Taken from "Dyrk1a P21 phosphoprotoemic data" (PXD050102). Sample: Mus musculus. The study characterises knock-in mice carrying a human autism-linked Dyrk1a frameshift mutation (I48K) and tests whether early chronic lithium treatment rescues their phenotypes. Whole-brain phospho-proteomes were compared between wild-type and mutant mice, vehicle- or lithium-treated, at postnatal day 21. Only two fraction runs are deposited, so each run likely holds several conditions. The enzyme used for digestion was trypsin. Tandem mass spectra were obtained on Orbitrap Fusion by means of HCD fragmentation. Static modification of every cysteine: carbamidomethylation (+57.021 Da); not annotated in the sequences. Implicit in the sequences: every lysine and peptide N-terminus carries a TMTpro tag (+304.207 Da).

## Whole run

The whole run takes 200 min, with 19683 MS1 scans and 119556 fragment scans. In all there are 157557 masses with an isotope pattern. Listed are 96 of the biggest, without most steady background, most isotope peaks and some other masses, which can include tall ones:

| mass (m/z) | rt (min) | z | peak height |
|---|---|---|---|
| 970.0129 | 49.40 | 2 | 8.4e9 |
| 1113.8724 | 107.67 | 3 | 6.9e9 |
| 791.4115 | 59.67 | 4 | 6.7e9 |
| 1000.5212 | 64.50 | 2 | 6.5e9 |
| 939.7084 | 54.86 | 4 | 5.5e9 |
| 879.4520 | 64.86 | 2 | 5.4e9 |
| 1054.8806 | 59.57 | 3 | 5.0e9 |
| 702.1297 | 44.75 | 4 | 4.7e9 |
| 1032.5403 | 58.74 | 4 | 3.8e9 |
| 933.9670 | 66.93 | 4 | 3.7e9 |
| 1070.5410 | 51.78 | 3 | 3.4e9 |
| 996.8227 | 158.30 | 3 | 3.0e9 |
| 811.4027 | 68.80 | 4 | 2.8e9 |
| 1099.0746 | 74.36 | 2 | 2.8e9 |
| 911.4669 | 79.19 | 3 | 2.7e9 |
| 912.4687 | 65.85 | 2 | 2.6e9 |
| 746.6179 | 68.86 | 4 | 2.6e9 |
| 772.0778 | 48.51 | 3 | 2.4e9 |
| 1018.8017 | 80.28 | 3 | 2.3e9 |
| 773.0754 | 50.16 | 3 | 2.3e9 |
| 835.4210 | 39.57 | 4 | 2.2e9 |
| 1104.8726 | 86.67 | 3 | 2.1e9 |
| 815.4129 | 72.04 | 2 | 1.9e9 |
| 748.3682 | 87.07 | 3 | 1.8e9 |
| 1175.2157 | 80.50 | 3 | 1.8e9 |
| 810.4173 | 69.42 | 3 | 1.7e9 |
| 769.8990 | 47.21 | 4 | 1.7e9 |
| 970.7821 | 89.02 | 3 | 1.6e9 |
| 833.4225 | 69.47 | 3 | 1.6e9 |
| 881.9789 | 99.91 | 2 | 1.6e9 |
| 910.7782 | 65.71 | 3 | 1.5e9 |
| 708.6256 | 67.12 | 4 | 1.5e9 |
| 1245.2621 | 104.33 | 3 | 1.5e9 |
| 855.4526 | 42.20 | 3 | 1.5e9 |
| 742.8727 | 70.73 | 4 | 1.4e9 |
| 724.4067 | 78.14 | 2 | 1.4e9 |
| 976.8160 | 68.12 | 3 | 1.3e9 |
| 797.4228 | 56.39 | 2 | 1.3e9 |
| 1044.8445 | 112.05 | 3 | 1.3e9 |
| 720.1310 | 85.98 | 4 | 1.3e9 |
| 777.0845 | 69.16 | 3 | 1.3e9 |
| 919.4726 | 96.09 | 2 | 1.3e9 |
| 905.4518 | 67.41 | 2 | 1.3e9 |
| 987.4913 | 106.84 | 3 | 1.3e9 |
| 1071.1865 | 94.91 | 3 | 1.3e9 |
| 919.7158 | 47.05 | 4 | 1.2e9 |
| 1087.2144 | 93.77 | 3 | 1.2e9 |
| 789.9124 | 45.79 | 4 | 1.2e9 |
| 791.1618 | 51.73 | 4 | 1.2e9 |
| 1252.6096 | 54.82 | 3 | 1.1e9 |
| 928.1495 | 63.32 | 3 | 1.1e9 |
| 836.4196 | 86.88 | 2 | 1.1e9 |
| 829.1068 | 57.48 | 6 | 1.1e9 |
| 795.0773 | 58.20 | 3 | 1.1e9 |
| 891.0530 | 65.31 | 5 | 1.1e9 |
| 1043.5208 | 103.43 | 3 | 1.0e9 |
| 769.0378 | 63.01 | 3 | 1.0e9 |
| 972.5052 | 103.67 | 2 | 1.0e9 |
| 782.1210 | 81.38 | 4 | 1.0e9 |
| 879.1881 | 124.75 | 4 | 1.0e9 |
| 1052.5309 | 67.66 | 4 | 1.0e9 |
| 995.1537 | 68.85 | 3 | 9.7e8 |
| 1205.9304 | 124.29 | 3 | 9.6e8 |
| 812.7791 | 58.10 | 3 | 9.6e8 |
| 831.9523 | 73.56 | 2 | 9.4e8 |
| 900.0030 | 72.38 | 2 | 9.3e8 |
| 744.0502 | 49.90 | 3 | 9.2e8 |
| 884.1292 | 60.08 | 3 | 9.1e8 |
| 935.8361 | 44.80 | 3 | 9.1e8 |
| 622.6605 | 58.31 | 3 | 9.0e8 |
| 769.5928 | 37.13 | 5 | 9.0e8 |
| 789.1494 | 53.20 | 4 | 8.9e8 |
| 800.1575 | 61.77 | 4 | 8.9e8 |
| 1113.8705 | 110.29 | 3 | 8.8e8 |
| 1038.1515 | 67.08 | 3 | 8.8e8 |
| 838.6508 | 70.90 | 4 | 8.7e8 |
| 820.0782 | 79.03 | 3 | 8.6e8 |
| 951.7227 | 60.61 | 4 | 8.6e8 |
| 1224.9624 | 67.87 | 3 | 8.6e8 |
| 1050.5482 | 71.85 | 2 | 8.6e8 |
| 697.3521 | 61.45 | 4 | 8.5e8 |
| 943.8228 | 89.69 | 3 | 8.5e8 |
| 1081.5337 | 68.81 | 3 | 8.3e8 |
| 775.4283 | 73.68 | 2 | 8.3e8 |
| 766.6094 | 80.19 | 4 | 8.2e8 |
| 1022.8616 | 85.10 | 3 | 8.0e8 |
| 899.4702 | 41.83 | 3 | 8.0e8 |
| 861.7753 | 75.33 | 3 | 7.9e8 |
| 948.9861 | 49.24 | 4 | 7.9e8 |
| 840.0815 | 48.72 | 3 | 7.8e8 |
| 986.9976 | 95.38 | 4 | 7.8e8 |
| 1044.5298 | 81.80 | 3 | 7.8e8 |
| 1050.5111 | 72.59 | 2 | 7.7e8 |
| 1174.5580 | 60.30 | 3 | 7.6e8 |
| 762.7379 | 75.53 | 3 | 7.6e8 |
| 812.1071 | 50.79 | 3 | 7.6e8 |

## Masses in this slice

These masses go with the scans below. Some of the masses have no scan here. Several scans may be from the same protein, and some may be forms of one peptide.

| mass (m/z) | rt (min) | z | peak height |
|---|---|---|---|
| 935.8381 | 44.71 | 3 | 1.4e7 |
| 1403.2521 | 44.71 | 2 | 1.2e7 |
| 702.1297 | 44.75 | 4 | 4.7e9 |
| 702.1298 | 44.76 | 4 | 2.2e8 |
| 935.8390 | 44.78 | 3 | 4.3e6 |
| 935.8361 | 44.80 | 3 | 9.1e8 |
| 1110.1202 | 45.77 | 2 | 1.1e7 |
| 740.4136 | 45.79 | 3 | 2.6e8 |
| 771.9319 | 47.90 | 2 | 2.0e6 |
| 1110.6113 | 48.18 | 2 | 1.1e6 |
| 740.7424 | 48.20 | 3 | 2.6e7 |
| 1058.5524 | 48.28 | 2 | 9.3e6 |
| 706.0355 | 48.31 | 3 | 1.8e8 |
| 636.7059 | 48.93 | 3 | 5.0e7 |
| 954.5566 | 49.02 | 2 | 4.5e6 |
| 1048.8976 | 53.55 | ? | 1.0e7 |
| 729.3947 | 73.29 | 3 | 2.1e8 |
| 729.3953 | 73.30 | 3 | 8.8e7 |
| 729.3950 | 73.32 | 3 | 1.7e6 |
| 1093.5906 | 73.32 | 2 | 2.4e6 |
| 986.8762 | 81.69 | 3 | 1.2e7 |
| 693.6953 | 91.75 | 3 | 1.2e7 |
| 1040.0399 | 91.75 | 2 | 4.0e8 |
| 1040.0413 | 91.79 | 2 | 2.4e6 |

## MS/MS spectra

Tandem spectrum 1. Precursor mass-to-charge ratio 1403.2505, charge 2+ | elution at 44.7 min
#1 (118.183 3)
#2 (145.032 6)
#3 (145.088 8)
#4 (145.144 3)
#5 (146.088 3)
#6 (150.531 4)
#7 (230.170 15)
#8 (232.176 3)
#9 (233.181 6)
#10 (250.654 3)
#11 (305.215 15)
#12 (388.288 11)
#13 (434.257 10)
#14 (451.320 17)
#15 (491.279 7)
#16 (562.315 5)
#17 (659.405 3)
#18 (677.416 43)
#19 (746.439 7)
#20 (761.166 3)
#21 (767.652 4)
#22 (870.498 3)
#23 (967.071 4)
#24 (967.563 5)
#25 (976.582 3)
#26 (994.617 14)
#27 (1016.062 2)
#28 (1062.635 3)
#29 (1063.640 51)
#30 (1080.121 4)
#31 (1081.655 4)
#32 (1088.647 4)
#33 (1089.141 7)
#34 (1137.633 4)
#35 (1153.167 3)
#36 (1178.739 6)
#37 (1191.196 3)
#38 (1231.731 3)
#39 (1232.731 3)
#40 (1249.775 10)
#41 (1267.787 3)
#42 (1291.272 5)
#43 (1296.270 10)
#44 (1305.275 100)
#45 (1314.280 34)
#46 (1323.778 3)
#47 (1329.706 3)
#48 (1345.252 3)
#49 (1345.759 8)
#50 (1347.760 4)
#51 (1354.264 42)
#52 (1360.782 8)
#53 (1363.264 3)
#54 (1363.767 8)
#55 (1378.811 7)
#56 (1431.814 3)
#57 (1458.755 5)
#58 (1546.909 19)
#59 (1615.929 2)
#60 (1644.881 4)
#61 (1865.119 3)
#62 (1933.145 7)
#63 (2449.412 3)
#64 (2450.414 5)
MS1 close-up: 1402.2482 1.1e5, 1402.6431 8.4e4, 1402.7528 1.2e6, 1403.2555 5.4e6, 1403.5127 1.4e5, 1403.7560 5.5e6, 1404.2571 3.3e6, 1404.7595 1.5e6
Matches:
#1 EGAKS(+79.97)PAEAKS(+79.97)PEK (0.99)
Source protein: Neurofilament heavy polypeptide (Nefh, P19246)
Peak assignments:
#1 (118.183 3) [unassigned]
#2 (145.032 6) [unassigned]
#3 (145.088 8) [unassigned]
#4 (145.144 3) [unassigned]
#5 (146.088 3) [unassigned]
#6 (150.531 4) [unassigned]
#7 (230.170 15) [unassigned]
#8 (232.176 3) [unassigned]
#9 (233.181 6) [unassigned]
#10 (250.654 3) [unassigned]
#11 (305.215 15) [whole tag]
#12 (388.288 11) [unassigned]
#13 (434.257 10) [b1]
#14 (451.320 17) [y1]
#15 (491.279 7) [b2]
#16 (562.315 5) [b3]
#17 (659.405 3) [y3-H2O]
#18 (677.416 43) [y3]
#19 (746.439 7) [y4-H3PO4]
#20 (761.166 3) [unassigned]
#21 (767.652 4) [unassigned]
#22 (870.498 3) [unassigned]
#23 (967.071 4) [unassigned]
#24 (967.563 5) [unassigned]
#25 (976.582 3) [unassigned]
#26 (994.617 14) [b4]
#27 (1016.062 2) [b11-H3PO4(2+)]
#28 (1062.635 3) [unassigned]
#29 (1063.640 51) [b5-H3PO4]
#30 (1080.121 4) [unassigned]
#31 (1081.655 4) [unassigned]
#32 (1088.647 4) [unassigned]
#33 (1089.141 7) [unassigned]
#34 (1137.633 4) [y13-H3PO4(2+)]
#35 (1153.167 3) [unassigned]
#36 (1178.739 6) [y5-H3PO4]
#37 (1191.196 3) [unassigned]
#38 (1231.731 3) [b7-H3PO4]
#39 (1232.731 3) [b7-H3PO4 M+1]
#40 (1249.775 10) [y6-H3PO4]
#41 (1267.787 3) [unassigned]
#42 (1291.272 5) [unassigned]
#43 (1296.270 10) [unassigned]
#44 (1305.275 100) [unassigned]
#45 (1314.280 34) [unassigned]
#46 (1323.778 3) [unassigned]
#47 (1329.706 3) [b7]
#48 (1345.252 3) [unassigned]
#49 (1345.759 8) [unassigned]
#50 (1347.760 4) [y6]
#51 (1354.264 42) [precursor-H3PO4(2+)]
#52 (1360.782 8) [b8-H3PO4]
#53 (1363.264 3) [unassigned]
#54 (1363.767 8) [unassigned]
#55 (1378.811 7) [y7-H3PO4]
#56 (1431.814 3) [b9-H3PO4]
#57 (1458.755 5) [b8]
#58 (1546.909 19) [y9-H3PO4]
#59 (1615.929 2) [unassigned]
#60 (1644.881 4) [y9]
#61 (1865.119 3) [unassigned]
#62 (1933.145 7) [unassigned]
#63 (2449.412 3) [unassigned]
#64 (2450.414 5) [unassigned]

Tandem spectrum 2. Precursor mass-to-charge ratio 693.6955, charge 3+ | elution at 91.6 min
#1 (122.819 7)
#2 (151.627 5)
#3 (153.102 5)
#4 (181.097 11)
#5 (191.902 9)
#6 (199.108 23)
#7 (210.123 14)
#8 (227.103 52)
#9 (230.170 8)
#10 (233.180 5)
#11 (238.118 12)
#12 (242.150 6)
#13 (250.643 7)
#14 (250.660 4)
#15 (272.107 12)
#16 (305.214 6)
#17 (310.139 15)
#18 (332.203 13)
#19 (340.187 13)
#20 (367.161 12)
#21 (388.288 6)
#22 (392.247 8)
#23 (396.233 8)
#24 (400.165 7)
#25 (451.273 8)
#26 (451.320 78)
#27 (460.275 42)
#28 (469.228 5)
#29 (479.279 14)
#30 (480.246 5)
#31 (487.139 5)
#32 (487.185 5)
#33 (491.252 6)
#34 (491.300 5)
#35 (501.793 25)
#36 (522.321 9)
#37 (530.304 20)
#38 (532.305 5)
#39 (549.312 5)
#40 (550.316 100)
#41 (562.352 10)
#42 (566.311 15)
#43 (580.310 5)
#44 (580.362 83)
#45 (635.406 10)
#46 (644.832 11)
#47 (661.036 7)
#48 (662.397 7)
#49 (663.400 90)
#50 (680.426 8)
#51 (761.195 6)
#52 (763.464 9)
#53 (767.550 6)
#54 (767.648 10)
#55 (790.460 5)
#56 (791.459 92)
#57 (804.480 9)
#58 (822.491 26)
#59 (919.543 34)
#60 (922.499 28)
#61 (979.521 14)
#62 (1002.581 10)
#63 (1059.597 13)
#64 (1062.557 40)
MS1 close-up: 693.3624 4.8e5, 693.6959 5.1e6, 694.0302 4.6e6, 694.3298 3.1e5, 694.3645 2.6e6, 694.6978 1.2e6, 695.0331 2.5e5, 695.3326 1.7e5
Matches:
#1 SSAIQMGT(+79.97)PELEK (0.99)
Source protein: A-kinase anchor protein 5 (Akap5, D3YVF0)
Peak assignments:
#1 (122.819 7) [unassigned]
#2 (151.627 5) [unassigned]
#3 (153.102 5) [unassigned]
#4 (181.097 11) [unassigned]
#5 (191.902 9) [unassigned]
#6 (199.108 23) [int. PE-CO]
#7 (210.123 14) [unassigned]
#8 (227.103 52) [int. PE]
#9 (230.170 8) [unassigned]
#10 (233.180 5) [unassigned]
#11 (238.118 12) [unassigned]
#12 (242.150 6) [int. IQ]
#13 (250.643 7) [unassigned]
#14 (250.660 4) [unassigned]
#15 (272.107 12) [unassigned]
#16 (305.214 6) [whole tag]
#17 (310.139 15) [unassigned]
#18 (332.203 13) [unassigned]
#19 (340.187 13) [int. PEL]
#20 (367.161 12) [unassigned]
#21 (388.288 6) [unassigned]
#22 (392.247 8) [b1]
#23 (396.233 8) [unassigned]
#24 (400.165 7) [unassigned]
#25 (451.273 8) [y5-H2O(2+)]
#26 (451.320 78) [y1]
#27 (460.275 42) [y5(2+)]
#28 (469.228 5) [int. PELE]
#29 (479.279 14) [b2]
#30 (480.246 5) [unassigned]
#31 (487.139 5) [unassigned]
#32 (487.185 5) [unassigned]
#33 (491.252 6) [unassigned]
#34 (491.300 5) [unassigned]
#35 (501.793 25) [y6-H3PO4(2+)]
#36 (522.321 9) [a3]
#37 (530.304 20) [y7-H3PO4(2+)]
#38 (532.305 5) [b3-H2O]
#39 (549.312 5) [unassigned]
#40 (550.316 100) [b3]
#41 (562.352 10) [y2-H2O]
#42 (566.311 15) [unassigned]
#43 (580.310 5) [unassigned]
#44 (580.362 83) [y2]
#45 (635.406 10) [a4]
#46 (644.832 11) [unassigned]
#47 (661.036 7) [precursor-H3PO4(3+)]
#48 (662.397 7) [unassigned]
#49 (663.400 90) [b4]
#50 (680.426 8) [unassigned]
#51 (761.195 6) [unassigned]
#52 (763.464 9) [a5]
#53 (767.550 6) [unassigned]
#54 (767.648 10) [unassigned]
#55 (790.460 5) [unassigned]
#56 (791.459 92) [b5]
#57 (804.480 9) [y4-H2O]
#58 (822.491 26) [y4]
#59 (919.543 34) [y5]
#60 (922.499 28) [b6]
#61 (979.521 14) [b7]
#62 (1002.581 10) [y6-H3PO4]
#63 (1059.597 13) [y7-H3PO4]
#64 (1062.557 40) [b8-H3PO4]

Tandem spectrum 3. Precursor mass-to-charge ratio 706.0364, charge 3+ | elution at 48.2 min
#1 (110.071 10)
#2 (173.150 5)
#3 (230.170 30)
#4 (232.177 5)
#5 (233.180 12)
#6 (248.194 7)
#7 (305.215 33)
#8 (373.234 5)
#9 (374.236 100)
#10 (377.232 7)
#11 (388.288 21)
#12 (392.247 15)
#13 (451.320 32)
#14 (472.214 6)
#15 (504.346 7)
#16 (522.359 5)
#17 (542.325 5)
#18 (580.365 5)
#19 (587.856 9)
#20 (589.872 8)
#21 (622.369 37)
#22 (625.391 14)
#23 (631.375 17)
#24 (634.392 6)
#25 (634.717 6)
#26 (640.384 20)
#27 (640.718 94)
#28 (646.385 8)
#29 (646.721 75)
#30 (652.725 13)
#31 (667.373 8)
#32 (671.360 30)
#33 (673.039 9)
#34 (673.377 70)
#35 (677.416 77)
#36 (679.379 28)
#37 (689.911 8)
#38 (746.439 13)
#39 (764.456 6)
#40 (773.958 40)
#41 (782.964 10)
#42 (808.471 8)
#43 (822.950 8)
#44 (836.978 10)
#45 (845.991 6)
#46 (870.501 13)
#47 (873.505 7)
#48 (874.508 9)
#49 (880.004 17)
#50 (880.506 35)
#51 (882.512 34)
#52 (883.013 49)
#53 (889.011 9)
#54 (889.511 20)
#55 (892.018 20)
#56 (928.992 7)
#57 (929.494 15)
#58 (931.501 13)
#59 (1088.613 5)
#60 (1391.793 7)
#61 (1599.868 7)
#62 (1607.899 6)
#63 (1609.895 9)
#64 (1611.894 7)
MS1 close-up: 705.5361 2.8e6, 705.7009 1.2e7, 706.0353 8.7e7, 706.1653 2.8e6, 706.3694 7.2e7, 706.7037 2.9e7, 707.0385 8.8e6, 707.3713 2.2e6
Matches:
#1 S(+79.97)PAEAKS(+79.97)PEK (0.99)
Source protein: Neurofilament heavy polypeptide (Nefh, P19246)
Peak assignments:
#1 (110.071 10) [unassigned]
#2 (173.150 5) [unassigned]
#3 (230.170 30) [unassigned]
#4 (232.177 5) [unassigned]
#5 (233.180 12) [unassigned]
#6 (248.194 7) [unassigned]
#7 (305.215 33) [whole tag]
#8 (373.234 5) [unassigned]
#9 (374.236 100) [unassigned]
#10 (377.232 7) [unassigned]
#11 (388.288 21) [unassigned]
#12 (392.247 15) [unassigned]
#13 (451.320 32) [y1]
#14 (472.214 6) [b1]
#15 (504.346 7) [unassigned]
#16 (522.359 5) [unassigned]
#17 (542.325 5) [b3-H3PO4]
#18 (580.365 5) [y2]
#19 (587.856 9) [b6-H3PO4(2+)]
#20 (589.872 8) [y5-H3PO4(2+)]
#21 (622.369 37) [unassigned]
#22 (625.391 14) [y6-H3PO4(2+)]
#23 (631.375 17) [unassigned]
#24 (634.392 6) [unassigned]
#25 (634.717 6) [unassigned]
#26 (640.384 20) [unassigned]
#27 (640.718 94) [unassigned]
#28 (646.385 8) [unassigned]
#29 (646.721 75) [unassigned]
#30 (652.725 13) [unassigned]
#31 (667.373 8) [unassigned]
#32 (671.360 30) [unassigned]
#33 (673.039 9) [unassigned]
#34 (673.377 70) [precursor-H3PO4(3+)]
#35 (677.416 77) [y3]
#36 (679.379 28) [unassigned]
#37 (689.911 8) [y7-H3PO4(2+)]
#38 (746.439 13) [y4-H3PO4]
#39 (764.456 6) [unassigned]
#40 (773.958 40) [y9-H3PO4(2+)]
#41 (782.964 10) [unassigned]
#42 (808.471 8) [unassigned]
#43 (822.950 8) [y9(2+)]
#44 (836.978 10) [unassigned]
#45 (845.991 6) [unassigned]
#46 (870.501 13) [unassigned]
#47 (873.505 7) [unassigned]
#48 (874.508 9) [unassigned]
#49 (880.004 17) [unassigned]
#50 (880.506 35) [unassigned]
#51 (882.512 34) [unassigned]
#52 (883.013 49) [unassigned]
#53 (889.011 9) [unassigned]
#54 (889.511 20) [unassigned]
#55 (892.018 20) [unassigned]
#56 (928.992 7) [unassigned]
#57 (929.494 15) [unassigned]
#58 (931.501 13) [unassigned]
#59 (1088.613 5) [unassigned]
#60 (1391.793 7) [unassigned]
#61 (1599.868 7) [unassigned]
#62 (1607.899 6) [unassigned]
#63 (1609.895 9) [unassigned]
#64 (1611.894 7) [unassigned]

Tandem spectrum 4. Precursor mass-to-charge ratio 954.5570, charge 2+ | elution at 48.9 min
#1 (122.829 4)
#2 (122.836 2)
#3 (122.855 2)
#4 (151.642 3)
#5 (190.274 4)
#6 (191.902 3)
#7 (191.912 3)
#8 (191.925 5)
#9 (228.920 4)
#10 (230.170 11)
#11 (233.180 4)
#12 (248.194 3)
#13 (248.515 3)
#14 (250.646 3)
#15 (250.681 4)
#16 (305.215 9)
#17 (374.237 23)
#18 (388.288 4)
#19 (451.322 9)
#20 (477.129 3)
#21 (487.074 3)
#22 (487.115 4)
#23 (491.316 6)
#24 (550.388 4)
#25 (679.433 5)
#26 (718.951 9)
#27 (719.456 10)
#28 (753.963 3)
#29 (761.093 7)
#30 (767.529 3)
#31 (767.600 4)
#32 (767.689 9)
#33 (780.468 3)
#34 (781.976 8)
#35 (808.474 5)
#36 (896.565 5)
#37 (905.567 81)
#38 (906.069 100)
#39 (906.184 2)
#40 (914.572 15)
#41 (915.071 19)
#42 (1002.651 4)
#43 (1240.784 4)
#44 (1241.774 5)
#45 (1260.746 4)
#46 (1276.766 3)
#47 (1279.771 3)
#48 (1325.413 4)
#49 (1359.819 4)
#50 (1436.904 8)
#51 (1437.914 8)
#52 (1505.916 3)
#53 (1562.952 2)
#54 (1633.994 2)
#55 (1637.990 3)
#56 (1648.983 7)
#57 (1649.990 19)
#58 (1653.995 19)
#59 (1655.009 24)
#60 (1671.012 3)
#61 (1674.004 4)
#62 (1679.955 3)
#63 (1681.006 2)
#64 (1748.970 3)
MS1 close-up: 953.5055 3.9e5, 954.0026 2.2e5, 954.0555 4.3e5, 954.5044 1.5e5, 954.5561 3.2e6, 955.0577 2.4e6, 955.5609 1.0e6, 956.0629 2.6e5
Matches:
#1 S(+79.97)PVKEEVK (0.99)
Source protein: Neurofilament heavy polypeptide (Nefh, P19246)
Peak assignments:
#1 (122.829 4) [unassigned]
#2 (122.836 2) [unassigned]
#3 (122.855 2) [unassigned]
#4 (151.642 3) [unassigned]
#5 (190.274 4) [unassigned]
#6 (191.902 3) [unassigned]
#7 (191.912 3) [unassigned]
#8 (191.925 5) [unassigned]
#9 (228.920 4) [unassigned]
#10 (230.170 11) [unassigned]
#11 (233.180 4) [unassigned]
#12 (248.194 3) [unassigned]
#13 (248.515 3) [unassigned]
#14 (250.646 3) [unassigned]
#15 (250.681 4) [unassigned]
#16 (305.215 9) [whole tag]
#17 (374.237 23) [unassigned]
#18 (388.288 4) [unassigned]
#19 (451.322 9) [y1]
#20 (477.129 3) [unassigned]
#21 (487.074 3) [unassigned]
#22 (487.115 4) [unassigned]
#23 (491.316 6) [unassigned]
#24 (550.388 4) [y2]
#25 (679.433 5) [y3]
#26 (718.951 9) [y7(2+)]
#27 (719.456 10) [y7(2+) M+1]
#28 (753.963 3) [unassigned]
#29 (761.093 7) [unassigned]
#30 (767.529 3) [unassigned]
#31 (767.600 4) [unassigned]
#32 (767.689 9) [unassigned]
#33 (780.468 3) [unassigned]
#34 (781.976 8) [unassigned]
#35 (808.474 5) [y4]
#36 (896.565 5) [unassigned]
#37 (905.567 81) [precursor-H3PO4(2+)]
#38 (906.069 100) [precursor-H3PO4(2+) M+1]
#39 (906.184 2) [unassigned]
#40 (914.572 15) [unassigned]
#41 (915.071 19) [unassigned]
#42 (1002.651 4) [b4-H3PO4]
#43 (1240.784 4) [y5]
#44 (1241.774 5) [unassigned]
#45 (1260.746 4) [b6-H3PO4]
#46 (1276.766 3) [unassigned]
#47 (1279.771 3) [unassigned]
#48 (1325.413 4) [unassigned]
#49 (1359.819 4) [b7-H3PO4]
#50 (1436.904 8) [y7]
#51 (1437.914 8) [y7 M+1]
#52 (1505.916 3) [unassigned]
#53 (1562.952 2) [unassigned]
#54 (1633.994 2) [unassigned]
#55 (1637.990 3) [unassigned]
#56 (1648.983 7) [unassigned]
#57 (1649.990 19) [unassigned]
#58 (1653.995 19) [unassigned]
#59 (1655.009 24) [unassigned]
#60 (1671.012 3) [unassigned]
#61 (1674.004 4) [unassigned]
#62 (1679.955 3) [unassigned]
#63 (1681.006 2) [unassigned]
#64 (1748.970 3) [unassigned]

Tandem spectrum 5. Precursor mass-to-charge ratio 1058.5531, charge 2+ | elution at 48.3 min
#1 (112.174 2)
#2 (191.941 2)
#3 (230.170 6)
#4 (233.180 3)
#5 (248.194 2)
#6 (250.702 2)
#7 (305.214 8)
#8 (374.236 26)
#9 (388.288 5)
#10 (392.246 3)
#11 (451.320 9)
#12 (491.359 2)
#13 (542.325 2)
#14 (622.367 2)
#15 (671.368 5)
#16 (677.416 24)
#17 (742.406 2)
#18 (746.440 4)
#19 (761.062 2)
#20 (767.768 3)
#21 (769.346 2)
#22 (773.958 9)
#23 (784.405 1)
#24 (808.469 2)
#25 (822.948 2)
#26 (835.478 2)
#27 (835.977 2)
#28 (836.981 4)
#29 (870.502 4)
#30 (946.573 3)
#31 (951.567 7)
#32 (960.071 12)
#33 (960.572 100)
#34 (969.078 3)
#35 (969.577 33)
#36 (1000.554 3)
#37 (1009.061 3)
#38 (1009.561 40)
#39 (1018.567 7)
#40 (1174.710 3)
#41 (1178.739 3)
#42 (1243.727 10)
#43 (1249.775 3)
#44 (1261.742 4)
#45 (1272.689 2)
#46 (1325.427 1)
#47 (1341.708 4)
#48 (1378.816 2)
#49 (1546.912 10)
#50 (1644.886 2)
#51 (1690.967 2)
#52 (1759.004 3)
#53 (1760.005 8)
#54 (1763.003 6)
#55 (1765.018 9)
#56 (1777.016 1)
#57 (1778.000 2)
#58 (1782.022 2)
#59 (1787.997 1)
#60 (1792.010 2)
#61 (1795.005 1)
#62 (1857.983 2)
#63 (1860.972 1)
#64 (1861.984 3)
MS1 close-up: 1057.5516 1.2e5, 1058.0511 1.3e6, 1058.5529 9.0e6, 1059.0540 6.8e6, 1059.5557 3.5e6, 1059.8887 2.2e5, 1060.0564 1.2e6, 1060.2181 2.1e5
The same neutral mass as scan 3, at another charge and at about the same time. The peaks in common include scan 3's y1, y3 and y9(2+).
Matches:
#1 S(+79.97)PAEAKS(+79.97)PEK (0.99)
Source protein: Neurofilament heavy polypeptide (Nefh, P19246)
Peak assignments:
#1 (112.174 2) [unassigned]
#2 (191.941 2) [unassigned]
#3 (230.170 6) [unassigned]
#4 (233.180 3) [unassigned]
#5 (248.194 2) [unassigned]
#6 (250.702 2) [unassigned]
#7 (305.214 8) [whole tag]
#8 (374.236 26) [unassigned]
#9 (388.288 5) [unassigned]
#10 (392.246 3) [unassigned]
#11 (451.320 9) [y1]
#12 (491.359 2) [unassigned]
#13 (542.325 2) [b3-H3PO4]
#14 (622.367 2) [unassigned]
#15 (671.368 5) [b4-H3PO4]
#16 (677.416 24) [y3]
#17 (742.406 2) [b5-H3PO4]
#18 (746.440 4) [y4-H3PO4]
#19 (761.062 2) [unassigned]
#20 (767.768 3) [unassigned]
#21 (769.346 2) [b4]
#22 (773.958 9) [y9-H3PO4(2+)]
#23 (784.405 1) [b9-H3PO4(2+)]
#24 (808.469 2) [unassigned]
#25 (822.948 2) [y9(2+)]
#26 (835.478 2) [unassigned]
#27 (835.977 2) [unassigned]
#28 (836.981 4) [unassigned]
#29 (870.502 4) [unassigned]
#30 (946.573 3) [unassigned]
#31 (951.567 7) [unassigned]
#32 (960.071 12) [unassigned]
#33 (960.572 100) [unassigned]
#34 (969.078 3) [unassigned]
#35 (969.577 33) [unassigned]
#36 (1000.554 3) [unassigned]
#37 (1009.061 3) [unassigned]
#38 (1009.561 40) [precursor-H3PO4(2+)]
#39 (1018.567 7) [unassigned]
#40 (1174.710 3) [b6-H3PO4]
#41 (1178.739 3) [y5-H3PO4]
#42 (1243.727 10) [unassigned]
#43 (1249.775 3) [y6-H3PO4]
#44 (1261.742 4) [unassigned]
#45 (1272.689 2) [b6]
#46 (1325.427 1) [unassigned]
#47 (1341.708 4) [b7-H3PO4]
#48 (1378.816 2) [y7-H3PO4]
#49 (1546.912 10) [y9-H3PO4]
#50 (1644.886 2) [y9]
#51 (1690.967 2) [unassigned]
#52 (1759.004 3) [unassigned]
#53 (1760.005 8) [unassigned]
#54 (1763.003 6) [unassigned]
#55 (1765.018 9) [unassigned]
#56 (1777.016 1) [unassigned]
#57 (1778.000 2) [unassigned]
#58 (1782.022 2) [unassigned]
#59 (1787.997 1) [unassigned]
#60 (1792.010 2) [unassigned]
#61 (1795.005 1) [unassigned]
#62 (1857.983 2) [unassigned]
#63 (1860.972 1) [unassigned]
#64 (1861.984 3) [unassigned]

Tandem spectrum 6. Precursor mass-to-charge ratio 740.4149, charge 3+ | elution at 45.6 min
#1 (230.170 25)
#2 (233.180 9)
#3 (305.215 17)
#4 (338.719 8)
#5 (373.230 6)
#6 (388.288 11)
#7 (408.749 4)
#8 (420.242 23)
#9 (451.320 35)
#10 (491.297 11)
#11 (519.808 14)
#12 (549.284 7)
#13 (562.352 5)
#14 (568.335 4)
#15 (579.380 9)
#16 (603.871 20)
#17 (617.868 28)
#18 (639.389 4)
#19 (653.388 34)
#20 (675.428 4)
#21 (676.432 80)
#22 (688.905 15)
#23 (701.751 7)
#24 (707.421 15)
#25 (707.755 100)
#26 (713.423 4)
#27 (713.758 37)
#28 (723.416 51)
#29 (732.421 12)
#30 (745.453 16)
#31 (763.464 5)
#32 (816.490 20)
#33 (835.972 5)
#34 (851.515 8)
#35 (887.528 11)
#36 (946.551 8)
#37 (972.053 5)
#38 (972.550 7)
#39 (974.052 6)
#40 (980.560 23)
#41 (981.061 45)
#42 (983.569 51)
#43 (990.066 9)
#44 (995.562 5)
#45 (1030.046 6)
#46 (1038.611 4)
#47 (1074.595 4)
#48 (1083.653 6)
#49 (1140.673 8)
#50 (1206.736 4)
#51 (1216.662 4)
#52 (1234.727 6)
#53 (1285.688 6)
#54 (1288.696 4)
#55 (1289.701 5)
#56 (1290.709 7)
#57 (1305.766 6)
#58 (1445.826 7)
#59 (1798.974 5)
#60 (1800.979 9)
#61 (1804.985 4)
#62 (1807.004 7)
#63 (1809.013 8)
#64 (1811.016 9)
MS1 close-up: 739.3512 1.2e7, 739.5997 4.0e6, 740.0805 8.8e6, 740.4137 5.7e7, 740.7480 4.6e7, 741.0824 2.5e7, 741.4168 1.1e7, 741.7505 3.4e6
Matches:
#1 DEKGPVAAS(+79.97)PQK (0.99)
Source protein: A-kinase anchor protein 5 (Akap5, D3YVF0)
Peak assignments:
#1 (230.170 25) [unassigned]
#2 (233.180 9) [unassigned]
#3 (305.215 17) [whole tag]
#4 (338.719 8) [y3(2+)]
#5 (373.230 6) [y4-H3PO4(2+)]
#6 (388.288 11) [unassigned]
#7 (408.749 4) [y5-H3PO4(2+)]
#8 (420.242 23) [b1]
#9 (451.320 35) [y1]
#10 (491.297 11) [b3(2+)]
#11 (519.808 14) [b4(2+)]
#12 (549.284 7) [b2]
#13 (562.352 5) [y2-NH3]
#14 (568.335 4) [b5(2+)]
#15 (579.380 9) [y2]
#16 (603.871 20) [unassigned]
#17 (617.868 28) [b6(2+)]
#18 (639.389 4) [unassigned]
#19 (653.388 34) [b7(2+)]
#20 (675.428 4) [unassigned]
#21 (676.432 80) [y3]
#22 (688.905 15) [b8(2+)]
#23 (701.751 7) [unassigned]
#24 (707.421 15) [unassigned]
#25 (707.755 100) [precursor-H3PO4(3+)]
#26 (713.423 4) [unassigned]
#27 (713.758 37) [unassigned]
#28 (723.416 51) [b9-H3PO4(2+)]
#29 (732.421 12) [unassigned]
#30 (745.453 16) [y4-H3PO4]
#31 (763.464 5) [unassigned]
#32 (816.490 20) [y5-H3PO4]
#33 (835.972 5) [y10(2+)]
#34 (851.515 8) [y11-H3PO4(2+)]
#35 (887.528 11) [y6-H3PO4]
#36 (946.551 8) [unassigned]
#37 (972.053 5) [unassigned]
#38 (972.550 7) [unassigned]
#39 (974.052 6) [unassigned]
#40 (980.560 23) [unassigned]
#41 (981.061 45) [unassigned]
#42 (983.569 51) [unassigned]
#43 (990.066 9) [unassigned]
#44 (995.562 5) [unassigned]
#45 (1030.046 6) [unassigned]
#46 (1038.611 4) [b4]
#47 (1074.595 4) [unassigned]
#48 (1083.653 6) [y8-H3PO4]
#49 (1140.673 8) [y9-H3PO4]
#50 (1206.736 4) [a6]
#51 (1216.662 4) [unassigned]
#52 (1234.727 6) [b6]
#53 (1285.688 6) [unassigned]
#54 (1288.696 4) [unassigned]
#55 (1289.701 5) [unassigned]
#56 (1290.709 7) [unassigned]
#57 (1305.766 6) [b7]
#58 (1445.826 7) [b9-H3PO4]
#59 (1798.974 5) [unassigned]
#60 (1800.979 9) [unassigned]
#61 (1804.985 4) [unassigned]
#62 (1807.004 7) [unassigned]
#63 (1809.013 8) [unassigned]
#64 (1811.016 9) [unassigned]

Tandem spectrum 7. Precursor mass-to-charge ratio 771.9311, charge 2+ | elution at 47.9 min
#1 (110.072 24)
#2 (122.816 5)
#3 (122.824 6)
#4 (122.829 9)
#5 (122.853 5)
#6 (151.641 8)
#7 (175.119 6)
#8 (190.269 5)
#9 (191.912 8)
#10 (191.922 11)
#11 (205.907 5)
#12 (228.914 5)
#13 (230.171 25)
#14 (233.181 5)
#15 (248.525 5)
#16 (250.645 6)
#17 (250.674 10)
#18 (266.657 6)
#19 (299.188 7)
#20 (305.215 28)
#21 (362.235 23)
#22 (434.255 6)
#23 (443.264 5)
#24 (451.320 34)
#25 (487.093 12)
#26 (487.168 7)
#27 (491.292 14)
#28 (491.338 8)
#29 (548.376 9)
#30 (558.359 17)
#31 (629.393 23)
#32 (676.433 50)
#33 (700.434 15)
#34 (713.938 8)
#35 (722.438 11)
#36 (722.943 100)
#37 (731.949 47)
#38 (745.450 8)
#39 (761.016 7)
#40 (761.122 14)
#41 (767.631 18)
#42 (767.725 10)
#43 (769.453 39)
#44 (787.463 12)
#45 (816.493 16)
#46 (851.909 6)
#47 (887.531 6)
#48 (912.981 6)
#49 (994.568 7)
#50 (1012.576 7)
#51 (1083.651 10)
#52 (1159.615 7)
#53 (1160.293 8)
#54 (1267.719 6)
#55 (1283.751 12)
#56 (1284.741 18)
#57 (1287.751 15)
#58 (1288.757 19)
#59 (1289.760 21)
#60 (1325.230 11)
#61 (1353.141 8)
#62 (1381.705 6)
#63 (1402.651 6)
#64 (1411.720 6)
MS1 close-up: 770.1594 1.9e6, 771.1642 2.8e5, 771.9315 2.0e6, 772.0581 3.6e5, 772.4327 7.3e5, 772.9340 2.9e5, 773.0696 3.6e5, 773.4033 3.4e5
Against scan 6, the neutral mass is about 676.38 Da lighter. Shared peaks include that scan's y1 and y3. Shifted by that mass: that scan's b4 to 362.235 (b1 here), b6 to 558.359 (b3 here), b7 to 629.393 (b4 here).
Matches:
#1 GPVAAS(+79.97)PQK (0.99)
Source protein: A-kinase anchor protein 5 (Akap5, D3YVF0)
Peak assignments:
#1 (110.072 24) [unassigned]
#2 (122.816 5) [unassigned]
#3 (122.824 6) [unassigned]
#4 (122.829 9) [unassigned]
#5 (122.853 5) [unassigned]
#6 (151.641 8) [unassigned]
#7 (175.119 6) [unassigned]
#8 (190.269 5) [unassigned]
#9 (191.912 8) [unassigned]
#10 (191.922 11) [unassigned]
#11 (205.907 5) [unassigned]
#12 (228.914 5) [unassigned]
#13 (230.171 25) [unassigned]
#14 (233.181 5) [unassigned]
#15 (248.525 5) [unassigned]
#16 (250.645 6) [unassigned]
#17 (250.674 10) [unassigned]
#18 (266.657 6) [unassigned]
#19 (299.188 7) [unassigned]
#20 (305.215 28) [whole tag]
#21 (362.235 23) [b1]
#22 (434.255 6) [unassigned]
#23 (443.264 5) [unassigned]
#24 (451.320 34) [y1]
#25 (487.093 12) [unassigned]
#26 (487.168 7) [unassigned]
#27 (491.292 14) [unassigned]
#28 (491.338 8) [unassigned]
#29 (548.376 9) [unassigned]
#30 (558.359 17) [b3]
#31 (629.393 23) [b4]
#32 (676.433 50) [y3]
#33 (700.434 15) [b5]
#34 (713.938 8) [unassigned]
#35 (722.438 11) [unassigned]
#36 (722.943 100) [precursor-H3PO4(2+)]
#37 (731.949 47) [unassigned]
#38 (745.450 8) [y4-H3PO4]
#39 (761.016 7) [unassigned]
#40 (761.122 14) [unassigned]
#41 (767.631 18) [unassigned]
#42 (767.725 10) [unassigned]
#43 (769.453 39) [b6-H3PO4]
#44 (787.463 12) [unassigned]
#45 (816.493 16) [y5-H3PO4]
#46 (851.909 6) [unassigned]
#47 (887.531 6) [y6-H3PO4]
#48 (912.981 6) [unassigned]
#49 (994.568 7) [b8-H3PO4]
#50 (1012.576 7) [unassigned]
#51 (1083.651 10) [y8-H3PO4]
#52 (1159.615 7) [unassigned]
#53 (1160.293 8) [unassigned]
#54 (1267.719 6) [unassigned]
#55 (1283.751 12) [unassigned]
#56 (1284.741 18) [unassigned]
#57 (1287.751 15) [unassigned]
#58 (1288.757 19) [unassigned]
#59 (1289.760 21) [unassigned]
#60 (1325.230 11) [unassigned]
#61 (1353.141 8) [unassigned]
#62 (1381.705 6) [unassigned]
#63 (1402.651 6) [unassigned]
#64 (1411.720 6) [unassigned]

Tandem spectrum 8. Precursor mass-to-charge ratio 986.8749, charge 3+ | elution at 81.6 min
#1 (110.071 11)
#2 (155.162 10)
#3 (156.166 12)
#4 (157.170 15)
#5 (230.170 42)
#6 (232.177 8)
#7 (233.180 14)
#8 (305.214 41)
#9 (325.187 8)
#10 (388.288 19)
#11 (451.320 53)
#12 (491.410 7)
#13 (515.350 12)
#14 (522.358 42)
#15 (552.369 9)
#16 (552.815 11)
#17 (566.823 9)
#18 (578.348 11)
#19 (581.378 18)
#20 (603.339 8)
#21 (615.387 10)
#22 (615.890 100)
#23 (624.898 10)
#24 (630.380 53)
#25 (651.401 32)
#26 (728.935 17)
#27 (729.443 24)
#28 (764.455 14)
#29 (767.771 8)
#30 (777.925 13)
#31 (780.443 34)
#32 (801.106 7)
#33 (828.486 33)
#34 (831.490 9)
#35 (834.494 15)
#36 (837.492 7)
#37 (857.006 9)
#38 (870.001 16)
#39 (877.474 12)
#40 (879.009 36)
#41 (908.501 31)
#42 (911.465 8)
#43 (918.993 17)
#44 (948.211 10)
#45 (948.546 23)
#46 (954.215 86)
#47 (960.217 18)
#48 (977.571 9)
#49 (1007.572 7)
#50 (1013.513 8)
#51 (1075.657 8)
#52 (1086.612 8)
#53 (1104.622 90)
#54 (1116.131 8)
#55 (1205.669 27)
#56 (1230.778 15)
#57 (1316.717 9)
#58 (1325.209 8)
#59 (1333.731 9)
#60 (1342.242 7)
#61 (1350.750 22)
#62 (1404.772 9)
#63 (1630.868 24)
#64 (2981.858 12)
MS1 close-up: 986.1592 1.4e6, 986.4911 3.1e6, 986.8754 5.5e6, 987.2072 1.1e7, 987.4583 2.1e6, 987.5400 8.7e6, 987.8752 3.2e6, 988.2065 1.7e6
Matches:
#1 PLDVKS(+79.97)PEAQTPVQEEAK (0.99)
Source protein: Neurofilament heavy polypeptide (Nefh, P19246)
Peak assignments:
#1 (110.071 11) [unassigned]
#2 (155.162 10) [unassigned]
#3 (156.166 12) [unassigned]
#4 (157.170 15) [unassigned]
#5 (230.170 42) [unassigned]
#6 (232.177 8) [unassigned]
#7 (233.180 14) [unassigned]
#8 (305.214 41) [whole tag]
#9 (325.187 8) [int. PVQ]
#10 (388.288 19) [unassigned]
#11 (451.320 53) [y1]
#12 (491.410 7) [unassigned]
#13 (515.350 12) [b2]
#14 (522.358 42) [y2]
#15 (552.369 9) [unassigned]
#16 (552.815 11) [y7(2+)]
#17 (566.823 9) [unassigned]
#18 (578.348 11) [unassigned]
#19 (581.378 18) [b5(2+)]
#20 (603.339 8) [y8(2+)]
#21 (615.387 10) [unassigned]
#22 (615.890 100) [b6-H3PO4(2+)]
#23 (624.898 10) [unassigned]
#24 (630.380 53) [b3]
#25 (651.401 32) [y3]
#26 (728.935 17) [b8-H3PO4(2+)]
#27 (729.443 24) [b4]
#28 (764.455 14) [b9-H3PO4(2+)]
#29 (767.771 8) [unassigned]
#30 (777.925 13) [b8(2+)]
#31 (780.443 34) [y4]
#32 (801.106 7) [unassigned]
#33 (828.486 33) [b10-H3PO4(2+)]
#34 (831.490 9) [unassigned]
#35 (834.494 15) [unassigned]
#36 (837.492 7) [unassigned]
#37 (857.006 9) [unassigned]
#38 (870.001 16) [unassigned]
#39 (877.474 12) [b10(2+)]
#40 (879.009 36) [b11-H3PO4(2+)]
#41 (908.501 31) [y5]
#42 (911.465 8) [unassigned]
#43 (918.993 17) [b11-H2O(2+)]
#44 (948.211 10) [unassigned]
#45 (948.546 23) [unassigned]
#46 (954.215 86) [precursor-H3PO4(3+)]
#47 (960.217 18) [unassigned]
#48 (977.571 9) [unassigned]
#49 (1007.572 7) [y6]
#50 (1013.513 8) [unassigned]
#51 (1075.657 8) [unassigned]
#52 (1086.612 8) [y7-H2O]
#53 (1104.622 90) [y7]
#54 (1116.131 8) [y15-H3PO4(2+)]
#55 (1205.669 27) [y8]
#56 (1230.778 15) [b6-H3PO4]
#57 (1316.717 9) [unassigned]
#58 (1325.209 8) [unassigned]
#59 (1333.731 9) [y9]
#60 (1342.242 7) [unassigned]
#61 (1350.750 22) [unassigned]
#62 (1404.772 9) [y10]
#63 (1630.868 24) [y12]
#64 (2981.858 12) [unassigned]

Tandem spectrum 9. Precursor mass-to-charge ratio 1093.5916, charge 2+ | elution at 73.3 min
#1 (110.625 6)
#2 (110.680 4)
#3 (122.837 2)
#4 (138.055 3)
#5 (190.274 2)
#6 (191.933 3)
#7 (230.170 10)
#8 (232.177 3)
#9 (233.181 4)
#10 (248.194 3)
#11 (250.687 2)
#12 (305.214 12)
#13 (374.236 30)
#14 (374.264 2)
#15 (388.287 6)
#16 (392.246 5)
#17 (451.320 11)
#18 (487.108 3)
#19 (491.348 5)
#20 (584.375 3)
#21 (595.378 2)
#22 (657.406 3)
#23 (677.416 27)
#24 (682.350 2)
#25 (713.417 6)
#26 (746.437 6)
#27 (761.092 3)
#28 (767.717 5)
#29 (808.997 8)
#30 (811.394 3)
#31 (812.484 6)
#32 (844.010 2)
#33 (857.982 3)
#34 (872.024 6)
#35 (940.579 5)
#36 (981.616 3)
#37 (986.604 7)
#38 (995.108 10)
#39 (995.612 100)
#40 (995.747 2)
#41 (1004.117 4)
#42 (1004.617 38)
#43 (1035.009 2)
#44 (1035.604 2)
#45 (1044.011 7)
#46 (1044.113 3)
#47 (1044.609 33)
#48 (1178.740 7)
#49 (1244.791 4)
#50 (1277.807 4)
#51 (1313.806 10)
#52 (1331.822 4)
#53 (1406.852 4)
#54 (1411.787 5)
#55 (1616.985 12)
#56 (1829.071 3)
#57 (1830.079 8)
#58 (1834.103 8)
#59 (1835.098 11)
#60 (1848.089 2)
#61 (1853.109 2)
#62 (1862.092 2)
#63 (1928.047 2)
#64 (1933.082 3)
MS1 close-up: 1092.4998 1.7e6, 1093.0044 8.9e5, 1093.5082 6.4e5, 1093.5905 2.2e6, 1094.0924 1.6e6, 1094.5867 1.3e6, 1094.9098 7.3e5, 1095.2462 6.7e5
Matches:
#1 S(+79.97)PIEVKS(+79.97)PEK (0.99)
Source protein: Neurofilament heavy polypeptide (Nefh, P19246)
Peak assignments:
#1 (110.625 6) [unassigned]
#2 (110.680 4) [unassigned]
#3 (122.837 2) [unassigned]
#4 (138.055 3) [unassigned]
#5 (190.274 2) [unassigned]
#6 (191.933 3) [unassigned]
#7 (230.170 10) [unassigned]
#8 (232.177 3) [unassigned]
#9 (233.181 4) [unassigned]
#10 (248.194 3) [unassigned]
#11 (250.687 2) [unassigned]
#12 (305.214 12) [whole tag]
#13 (374.236 30) [unassigned]
#14 (374.264 2) [unassigned]
#15 (388.287 6) [unassigned]
#16 (392.246 5) [unassigned]
#17 (451.320 11) [y1]
#18 (487.108 3) [unassigned]
#19 (491.348 5) [unassigned]
#20 (584.375 3) [b3-H3PO4]
#21 (595.378 2) [unassigned]
#22 (657.406 3) [unassigned]
#23 (677.416 27) [y3]
#24 (682.350 2) [b3]
#25 (713.417 6) [b4-H3PO4]
#26 (746.437 6) [y4-H3PO4]
#27 (761.092 3) [unassigned]
#28 (767.717 5) [unassigned]
#29 (808.997 8) [y9-H3PO4(2+)]
#30 (811.394 3) [b4]
#31 (812.484 6) [b5-H3PO4]
#32 (844.010 2) [unassigned]
#33 (857.982 3) [y9(2+)]
#34 (872.024 6) [unassigned]
#35 (940.579 5) [unassigned]
#36 (981.616 3) [unassigned]
#37 (986.604 7) [unassigned]
#38 (995.108 10) [unassigned]
#39 (995.612 100) [unassigned]
#40 (995.747 2) [unassigned]
#41 (1004.117 4) [unassigned]
#42 (1004.617 38) [unassigned]
#43 (1035.009 2) [unassigned]
#44 (1035.604 2) [unassigned]
#45 (1044.011 7) [unassigned]
#46 (1044.113 3) [unassigned]
#47 (1044.609 33) [precursor-H3PO4(2+)]
#48 (1178.740 7) [y5-H3PO4]
#49 (1244.791 4) [b6-H3PO4]
#50 (1277.807 4) [y6-H3PO4]
#51 (1313.806 10) [unassigned]
#52 (1331.822 4) [unassigned]
#53 (1406.852 4) [y7-H3PO4]
#54 (1411.787 5) [b7-H3PO4]
#55 (1616.985 12) [y9-H3PO4]
#56 (1829.071 3) [unassigned]
#57 (1830.079 8) [unassigned]
#58 (1834.103 8) [unassigned]
#59 (1835.098 11) [unassigned]
#60 (1848.089 2) [unassigned]
#61 (1853.109 2) [unassigned]
#62 (1862.092 2) [unassigned]
#63 (1928.047 2) [unassigned]
#64 (1933.082 3) [unassigned]

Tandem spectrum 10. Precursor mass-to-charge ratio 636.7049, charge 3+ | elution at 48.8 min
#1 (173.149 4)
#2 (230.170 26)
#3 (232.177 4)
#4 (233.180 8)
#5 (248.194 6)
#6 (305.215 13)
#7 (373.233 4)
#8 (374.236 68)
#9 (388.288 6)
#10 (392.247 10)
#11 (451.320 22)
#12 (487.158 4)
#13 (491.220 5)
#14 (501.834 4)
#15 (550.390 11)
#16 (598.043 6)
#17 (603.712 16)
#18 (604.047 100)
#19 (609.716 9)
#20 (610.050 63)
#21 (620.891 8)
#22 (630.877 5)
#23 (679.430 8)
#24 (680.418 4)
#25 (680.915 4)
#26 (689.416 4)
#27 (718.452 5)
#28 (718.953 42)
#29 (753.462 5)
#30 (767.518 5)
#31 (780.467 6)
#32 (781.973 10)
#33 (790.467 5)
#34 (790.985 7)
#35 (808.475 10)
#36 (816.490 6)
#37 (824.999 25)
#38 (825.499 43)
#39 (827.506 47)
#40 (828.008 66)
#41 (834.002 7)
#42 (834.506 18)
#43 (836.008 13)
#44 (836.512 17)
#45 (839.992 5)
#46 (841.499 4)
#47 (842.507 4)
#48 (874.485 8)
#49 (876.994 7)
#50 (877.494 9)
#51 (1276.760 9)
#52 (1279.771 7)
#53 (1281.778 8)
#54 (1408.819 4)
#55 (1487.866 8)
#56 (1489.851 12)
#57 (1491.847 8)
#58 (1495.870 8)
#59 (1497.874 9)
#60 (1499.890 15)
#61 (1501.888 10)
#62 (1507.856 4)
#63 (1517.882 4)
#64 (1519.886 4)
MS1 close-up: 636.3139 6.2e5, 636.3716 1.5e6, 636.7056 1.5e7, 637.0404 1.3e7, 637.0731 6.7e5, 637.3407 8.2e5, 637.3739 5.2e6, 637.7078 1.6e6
The same neutral mass as scan 4, in a different charge state and at about the same time. Recurring here: scan 4's y1, y2, y3, y4 and y7(2+).
Matches:
#1 S(+79.97)PVKEEVK (0.98)
Source protein: Neurofilament heavy polypeptide (Nefh, P19246)
Peak assignments:
#1 (173.149 4) [unassigned]
#2 (230.170 26) [unassigned]
#3 (232.177 4) [unassigned]
#4 (233.180 8) [unassigned]
#5 (248.194 6) [unassigned]
#6 (305.215 13) [whole tag]
#7 (373.233 4) [unassigned]
#8 (374.236 68) [unassigned]
#9 (388.288 6) [unassigned]
#10 (392.247 10) [unassigned]
#11 (451.320 22) [y1]
#12 (487.158 4) [unassigned]
#13 (491.220 5) [unassigned]
#14 (501.834 4) [b4-H3PO4(2+)]
#15 (550.390 11) [y2]
#16 (598.043 6) [unassigned]
#17 (603.712 16) [unassigned]
#18 (604.047 100) [precursor-H3PO4(3+)]
#19 (609.716 9) [unassigned]
#20 (610.050 63) [unassigned]
#21 (620.891 8) [y5(2+)]
#22 (630.877 5) [b6-H3PO4(2+)]
#23 (679.430 8) [y3]
#24 (680.418 4) [unassigned]
#25 (680.915 4) [unassigned]
#26 (689.416 4) [unassigned]
#27 (718.452 5) [unassigned]
#28 (718.953 42) [y7(2+)]
#29 (753.462 5) [unassigned]
#30 (767.518 5) [unassigned]
#31 (780.467 6) [unassigned]
#32 (781.973 10) [unassigned]
#33 (790.467 5) [y4-H2O]
#34 (790.985 7) [unassigned]
#35 (808.475 10) [y4]
#36 (816.490 6) [unassigned]
#37 (824.999 25) [unassigned]
#38 (825.499 43) [unassigned]
#39 (827.506 47) [unassigned]
#40 (828.008 66) [unassigned]
#41 (834.002 7) [unassigned]
#42 (834.506 18) [unassigned]
#43 (836.008 13) [unassigned]
#44 (836.512 17) [unassigned]
#45 (839.992 5) [unassigned]
#46 (841.499 4) [unassigned]
#47 (842.507 4) [unassigned]
#48 (874.485 8) [unassigned]
#49 (876.994 7) [unassigned]
#50 (877.494 9) [unassigned]
#51 (1276.760 9) [unassigned]
#52 (1279.771 7) [unassigned]
#53 (1281.778 8) [unassigned]
#54 (1408.819 4) [unassigned]
#55 (1487.866 8) [unassigned]
#56 (1489.851 12) [unassigned]
#57 (1491.847 8) [unassigned]
#58 (1495.870 8) [unassigned]
#59 (1497.874 9) [unassigned]
#60 (1499.890 15) [unassigned]
#61 (1501.888 10) [unassigned]
#62 (1507.856 4) [unassigned]
#63 (1517.882 4) [unassigned]
#64 (1519.886 4) [unassigned]

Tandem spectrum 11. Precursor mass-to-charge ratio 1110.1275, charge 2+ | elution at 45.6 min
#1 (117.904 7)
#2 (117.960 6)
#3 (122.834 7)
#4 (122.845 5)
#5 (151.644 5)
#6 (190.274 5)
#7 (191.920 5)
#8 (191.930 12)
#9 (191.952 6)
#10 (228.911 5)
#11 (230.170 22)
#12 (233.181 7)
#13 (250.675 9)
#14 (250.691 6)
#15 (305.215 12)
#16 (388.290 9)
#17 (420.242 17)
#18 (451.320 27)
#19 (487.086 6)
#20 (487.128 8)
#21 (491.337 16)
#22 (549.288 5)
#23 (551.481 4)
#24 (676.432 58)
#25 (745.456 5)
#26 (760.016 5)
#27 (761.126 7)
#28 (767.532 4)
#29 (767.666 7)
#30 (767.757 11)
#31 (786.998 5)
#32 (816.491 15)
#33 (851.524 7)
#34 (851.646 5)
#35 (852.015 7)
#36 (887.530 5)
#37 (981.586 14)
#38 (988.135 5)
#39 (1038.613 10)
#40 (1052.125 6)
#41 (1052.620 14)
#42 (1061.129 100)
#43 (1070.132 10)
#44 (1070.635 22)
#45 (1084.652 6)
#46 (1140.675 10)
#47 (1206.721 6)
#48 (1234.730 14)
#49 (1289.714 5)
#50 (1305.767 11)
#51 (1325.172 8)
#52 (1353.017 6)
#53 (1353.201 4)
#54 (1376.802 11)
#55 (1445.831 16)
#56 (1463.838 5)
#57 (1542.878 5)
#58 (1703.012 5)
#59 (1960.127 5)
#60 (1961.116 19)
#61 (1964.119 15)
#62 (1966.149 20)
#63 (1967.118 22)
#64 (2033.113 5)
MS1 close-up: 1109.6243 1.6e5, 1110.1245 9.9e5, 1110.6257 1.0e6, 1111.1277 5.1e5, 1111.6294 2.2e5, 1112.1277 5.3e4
Same neutral mass as scan 6, at another charge and at about the same time. Recurring here: scan 6's b1, b2, b4, b6, b7, y1 and y3.
Matches:
#1 DEKGPVAAS(+79.97)PQK (0.90)
Source protein: A-kinase anchor protein 5 (Akap5, D3YVF0)
Peak assignments:
#1 (117.904 7) [unassigned]
#2 (117.960 6) [unassigned]
#3 (122.834 7) [unassigned]
#4 (122.845 5) [unassigned]
#5 (151.644 5) [unassigned]
#6 (190.274 5) [unassigned]
#7 (191.920 5) [unassigned]
#8 (191.930 12) [unassigned]
#9 (191.952 6) [unassigned]
#10 (228.911 5) [unassigned]
#11 (230.170 22) [unassigned]
#12 (233.181 7) [unassigned]
#13 (250.675 9) [unassigned]
#14 (250.691 6) [unassigned]
#15 (305.215 12) [whole tag]
#16 (388.290 9) [unassigned]
#17 (420.242 17) [b1]
#18 (451.320 27) [y1]
#19 (487.086 6) [unassigned]
#20 (487.128 8) [unassigned]
#21 (491.337 16) [unassigned]
#22 (549.288 5) [b2]
#23 (551.481 4) [unassigned]
#24 (676.432 58) [y3]
#25 (745.456 5) [y4-H3PO4]
#26 (760.016 5) [unassigned]
#27 (761.126 7) [unassigned]
#28 (767.532 4) [unassigned]
#29 (767.666 7) [unassigned]
#30 (767.757 11) [unassigned]
#31 (786.998 5) [y10-H3PO4(2+)]
#32 (816.491 15) [y5-H3PO4]
#33 (851.524 7) [unassigned]
#34 (851.646 5) [unassigned]
#35 (852.015 7) [unassigned]
#36 (887.530 5) [y6-H3PO4]
#37 (981.586 14) [b3]
#38 (988.135 5) [unassigned]
#39 (1038.613 10) [b4]
#40 (1052.125 6) [unassigned]
#41 (1052.620 14) [unassigned]
#42 (1061.129 100) [precursor-H3PO4(2+)]
#43 (1070.132 10) [unassigned]
#44 (1070.635 22) [unassigned]
#45 (1084.652 6) [unassigned]
#46 (1140.675 10) [y9-H3PO4]
#47 (1206.721 6) [unassigned]
#48 (1234.730 14) [b6]
#49 (1289.714 5) [unassigned]
#50 (1305.767 11) [b7]
#51 (1325.172 8) [unassigned]
#52 (1353.017 6) [unassigned]
#53 (1353.201 4) [unassigned]
#54 (1376.802 11) [b8]
#55 (1445.831 16) [b9-H3PO4]
#56 (1463.838 5) [unassigned]
#57 (1542.878 5) [b10-H3PO4]
#58 (1703.012 5) [unassigned]
#59 (1960.127 5) [unassigned]
#60 (1961.116 19) [unassigned]
#61 (1964.119 15) [unassigned]
#62 (1966.149 20) [unassigned]
#63 (1967.118 22) [unassigned]
#64 (2033.113 5) [unassigned]

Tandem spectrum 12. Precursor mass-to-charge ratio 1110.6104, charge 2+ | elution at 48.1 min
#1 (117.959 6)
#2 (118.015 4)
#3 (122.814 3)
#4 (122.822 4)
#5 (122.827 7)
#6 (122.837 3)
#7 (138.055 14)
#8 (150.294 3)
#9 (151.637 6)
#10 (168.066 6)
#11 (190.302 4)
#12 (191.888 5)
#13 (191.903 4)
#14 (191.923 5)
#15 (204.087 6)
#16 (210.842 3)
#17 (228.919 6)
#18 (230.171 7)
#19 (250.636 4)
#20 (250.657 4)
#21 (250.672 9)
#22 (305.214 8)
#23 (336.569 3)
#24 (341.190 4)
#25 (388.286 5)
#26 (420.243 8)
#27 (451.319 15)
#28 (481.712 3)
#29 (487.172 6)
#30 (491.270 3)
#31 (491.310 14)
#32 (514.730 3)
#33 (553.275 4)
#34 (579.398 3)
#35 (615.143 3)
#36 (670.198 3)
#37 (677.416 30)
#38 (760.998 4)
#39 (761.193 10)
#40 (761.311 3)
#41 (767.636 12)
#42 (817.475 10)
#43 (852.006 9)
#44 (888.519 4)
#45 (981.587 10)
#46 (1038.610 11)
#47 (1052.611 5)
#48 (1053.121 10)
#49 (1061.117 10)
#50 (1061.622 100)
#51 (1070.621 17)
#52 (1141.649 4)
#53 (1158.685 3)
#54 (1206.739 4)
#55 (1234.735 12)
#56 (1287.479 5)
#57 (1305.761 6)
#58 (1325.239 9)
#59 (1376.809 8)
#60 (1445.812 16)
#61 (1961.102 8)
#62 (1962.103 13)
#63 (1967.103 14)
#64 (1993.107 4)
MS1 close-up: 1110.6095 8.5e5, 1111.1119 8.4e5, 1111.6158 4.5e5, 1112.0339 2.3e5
Relative to scan 11, the neutral mass is about 0.97 Da heavier. The peaks in common include that scan's b1, b3, b4, b6, b7, b8 and y1.
Matches:
#1 DEKGPVAAS(+79.97)PQ(+0.98)K (0.90)
Source protein: A-kinase anchor protein 5 (Akap5, D3YVF0)
Peak assignments:
#1 (117.959 6) [unassigned]
#2 (118.015 4) [unassigned]
#3 (122.814 3) [unassigned]
#4 (122.822 4) [unassigned]
#5 (122.827 7) [unassigned]
#6 (122.837 3) [unassigned]
#7 (138.055 14) [unassigned]
#8 (150.294 3) [unassigned]
#9 (151.637 6) [unassigned]
#10 (168.066 6) [unassigned]
#11 (190.302 4) [unassigned]
#12 (191.888 5) [unassigned]
#13 (191.903 4) [unassigned]
#14 (191.923 5) [unassigned]
#15 (204.087 6) [unassigned]
#16 (210.842 3) [unassigned]
#17 (228.919 6) [unassigned]
#18 (230.171 7) [unassigned]
#19 (250.636 4) [unassigned]
#20 (250.657 4) [unassigned]
#21 (250.672 9) [unassigned]
#22 (305.214 8) [whole tag]
#23 (336.569 3) [unassigned]
#24 (341.190 4) [unassigned]
#25 (388.286 5) [unassigned]
#26 (420.243 8) [b1]
#27 (451.319 15) [y1]
#28 (481.712 3) [unassigned]
#29 (487.172 6) [unassigned]
#30 (491.270 3) [unassigned]
#31 (491.310 14) [unassigned]
#32 (514.730 3) [unassigned]
#33 (553.275 4) [unassigned]
#34 (579.398 3) [unassigned]
#35 (615.143 3) [unassigned]
#36 (670.198 3) [unassigned]
#37 (677.416 30) [y3]
#38 (760.998 4) [unassigned]
#39 (761.193 10) [unassigned]
#40 (761.311 3) [unassigned]
#41 (767.636 12) [unassigned]
#42 (817.475 10) [y5-H3PO4]
#43 (852.006 9) [y11-H3PO4(2+)]
#44 (888.519 4) [y6-H3PO4]
#45 (981.587 10) [b3]
#46 (1038.610 11) [b4]
#47 (1052.611 5) [unassigned]
#48 (1053.121 10) [unassigned]
#49 (1061.117 10) [unassigned]
#50 (1061.622 100) [precursor-H3PO4(2+)]
#51 (1070.621 17) [unassigned]
#52 (1141.649 4) [y9-H3PO4]
#53 (1158.685 3) [unassigned]
#54 (1206.739 4) [a6]
#55 (1234.735 12) [b6]
#56 (1287.479 5) [unassigned]
#57 (1305.761 6) [b7]
#58 (1325.239 9) [unassigned]
#59 (1376.809 8) [b8]
#60 (1445.812 16) [b9-H3PO4]
#61 (1961.102 8) [unassigned]
#62 (1962.103 13) [unassigned]
#63 (1967.103 14) [unassigned]
#64 (1993.107 4) [unassigned]

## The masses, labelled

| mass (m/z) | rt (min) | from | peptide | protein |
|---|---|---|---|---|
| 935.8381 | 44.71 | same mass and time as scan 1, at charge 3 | EGAKS(+79.97)PAEAKS(+79.97)PEK | Nefh |
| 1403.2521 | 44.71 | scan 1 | EGAKS(+79.97)PAEAKS(+79.97)PEK | Nefh |
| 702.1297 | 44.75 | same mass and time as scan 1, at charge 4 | EGAKS(+79.97)PAEAKS(+79.97)PEK | Nefh |
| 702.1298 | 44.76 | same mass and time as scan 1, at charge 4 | EGAKS(+79.97)PAEAKS(+79.97)PEK | Nefh |
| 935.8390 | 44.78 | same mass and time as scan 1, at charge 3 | EGAKS(+79.97)PAEAKS(+79.97)PEK | Nefh |
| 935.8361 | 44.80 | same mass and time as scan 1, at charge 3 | EGAKS(+79.97)PAEAKS(+79.97)PEK | Nefh |
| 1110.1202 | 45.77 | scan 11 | DEKGPVAAS(+79.97)PQK | Akap5 |
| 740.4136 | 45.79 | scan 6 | DEKGPVAAS(+79.97)PQK | Akap5 |
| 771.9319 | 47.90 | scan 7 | GPVAAS(+79.97)PQK | Akap5 |
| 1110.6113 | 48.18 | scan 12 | DEKGPVAAS(+79.97)PQ(+0.98)K | Akap5 |
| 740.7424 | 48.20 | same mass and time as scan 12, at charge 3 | DEKGPVAAS(+79.97)PQ(+0.98)K | Akap5 |
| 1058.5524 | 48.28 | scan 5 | S(+79.97)PAEAKS(+79.97)PEK | Nefh |
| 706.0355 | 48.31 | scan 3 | S(+79.97)PAEAKS(+79.97)PEK | Nefh |
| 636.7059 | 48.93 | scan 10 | S(+79.97)PVKEEVK | Nefh |
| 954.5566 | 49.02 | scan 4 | S(+79.97)PVKEEVK | Nefh |
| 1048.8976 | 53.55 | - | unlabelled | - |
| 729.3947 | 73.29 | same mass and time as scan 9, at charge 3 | S(+79.97)PIEVKS(+79.97)PEK | Nefh |
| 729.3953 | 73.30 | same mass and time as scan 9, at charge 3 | S(+79.97)PIEVKS(+79.97)PEK | Nefh |
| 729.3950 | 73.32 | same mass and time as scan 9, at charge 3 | S(+79.97)PIEVKS(+79.97)PEK | Nefh |
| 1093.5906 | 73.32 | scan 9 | S(+79.97)PIEVKS(+79.97)PEK | Nefh |
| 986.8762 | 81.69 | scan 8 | PLDVKS(+79.97)PEAQTPVQEEAK | Nefh |
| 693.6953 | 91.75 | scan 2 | SSAIQMGT(+79.97)PELEK | Akap5 |
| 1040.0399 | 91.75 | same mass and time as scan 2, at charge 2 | SSAIQMGT(+79.97)PELEK | Akap5 |
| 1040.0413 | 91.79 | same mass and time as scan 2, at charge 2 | SSAIQMGT(+79.97)PELEK | Akap5 |

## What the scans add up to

- Scans 1, 3, 4, 5, 8, 9 and 10: 5 peptides of Neurofilament heavy polypeptide (Nefh, P19246). These scans cover residues 763-772, 779-792, 829-846 and 888-895 of its 1090 residues.
- Scans 2, 6, 7, 11 and 12: 3 peptides of A-kinase anchor protein 5 (Akap5, D3YVF0). These scans cover residues 14-25 and 213-225 of its 745 residues.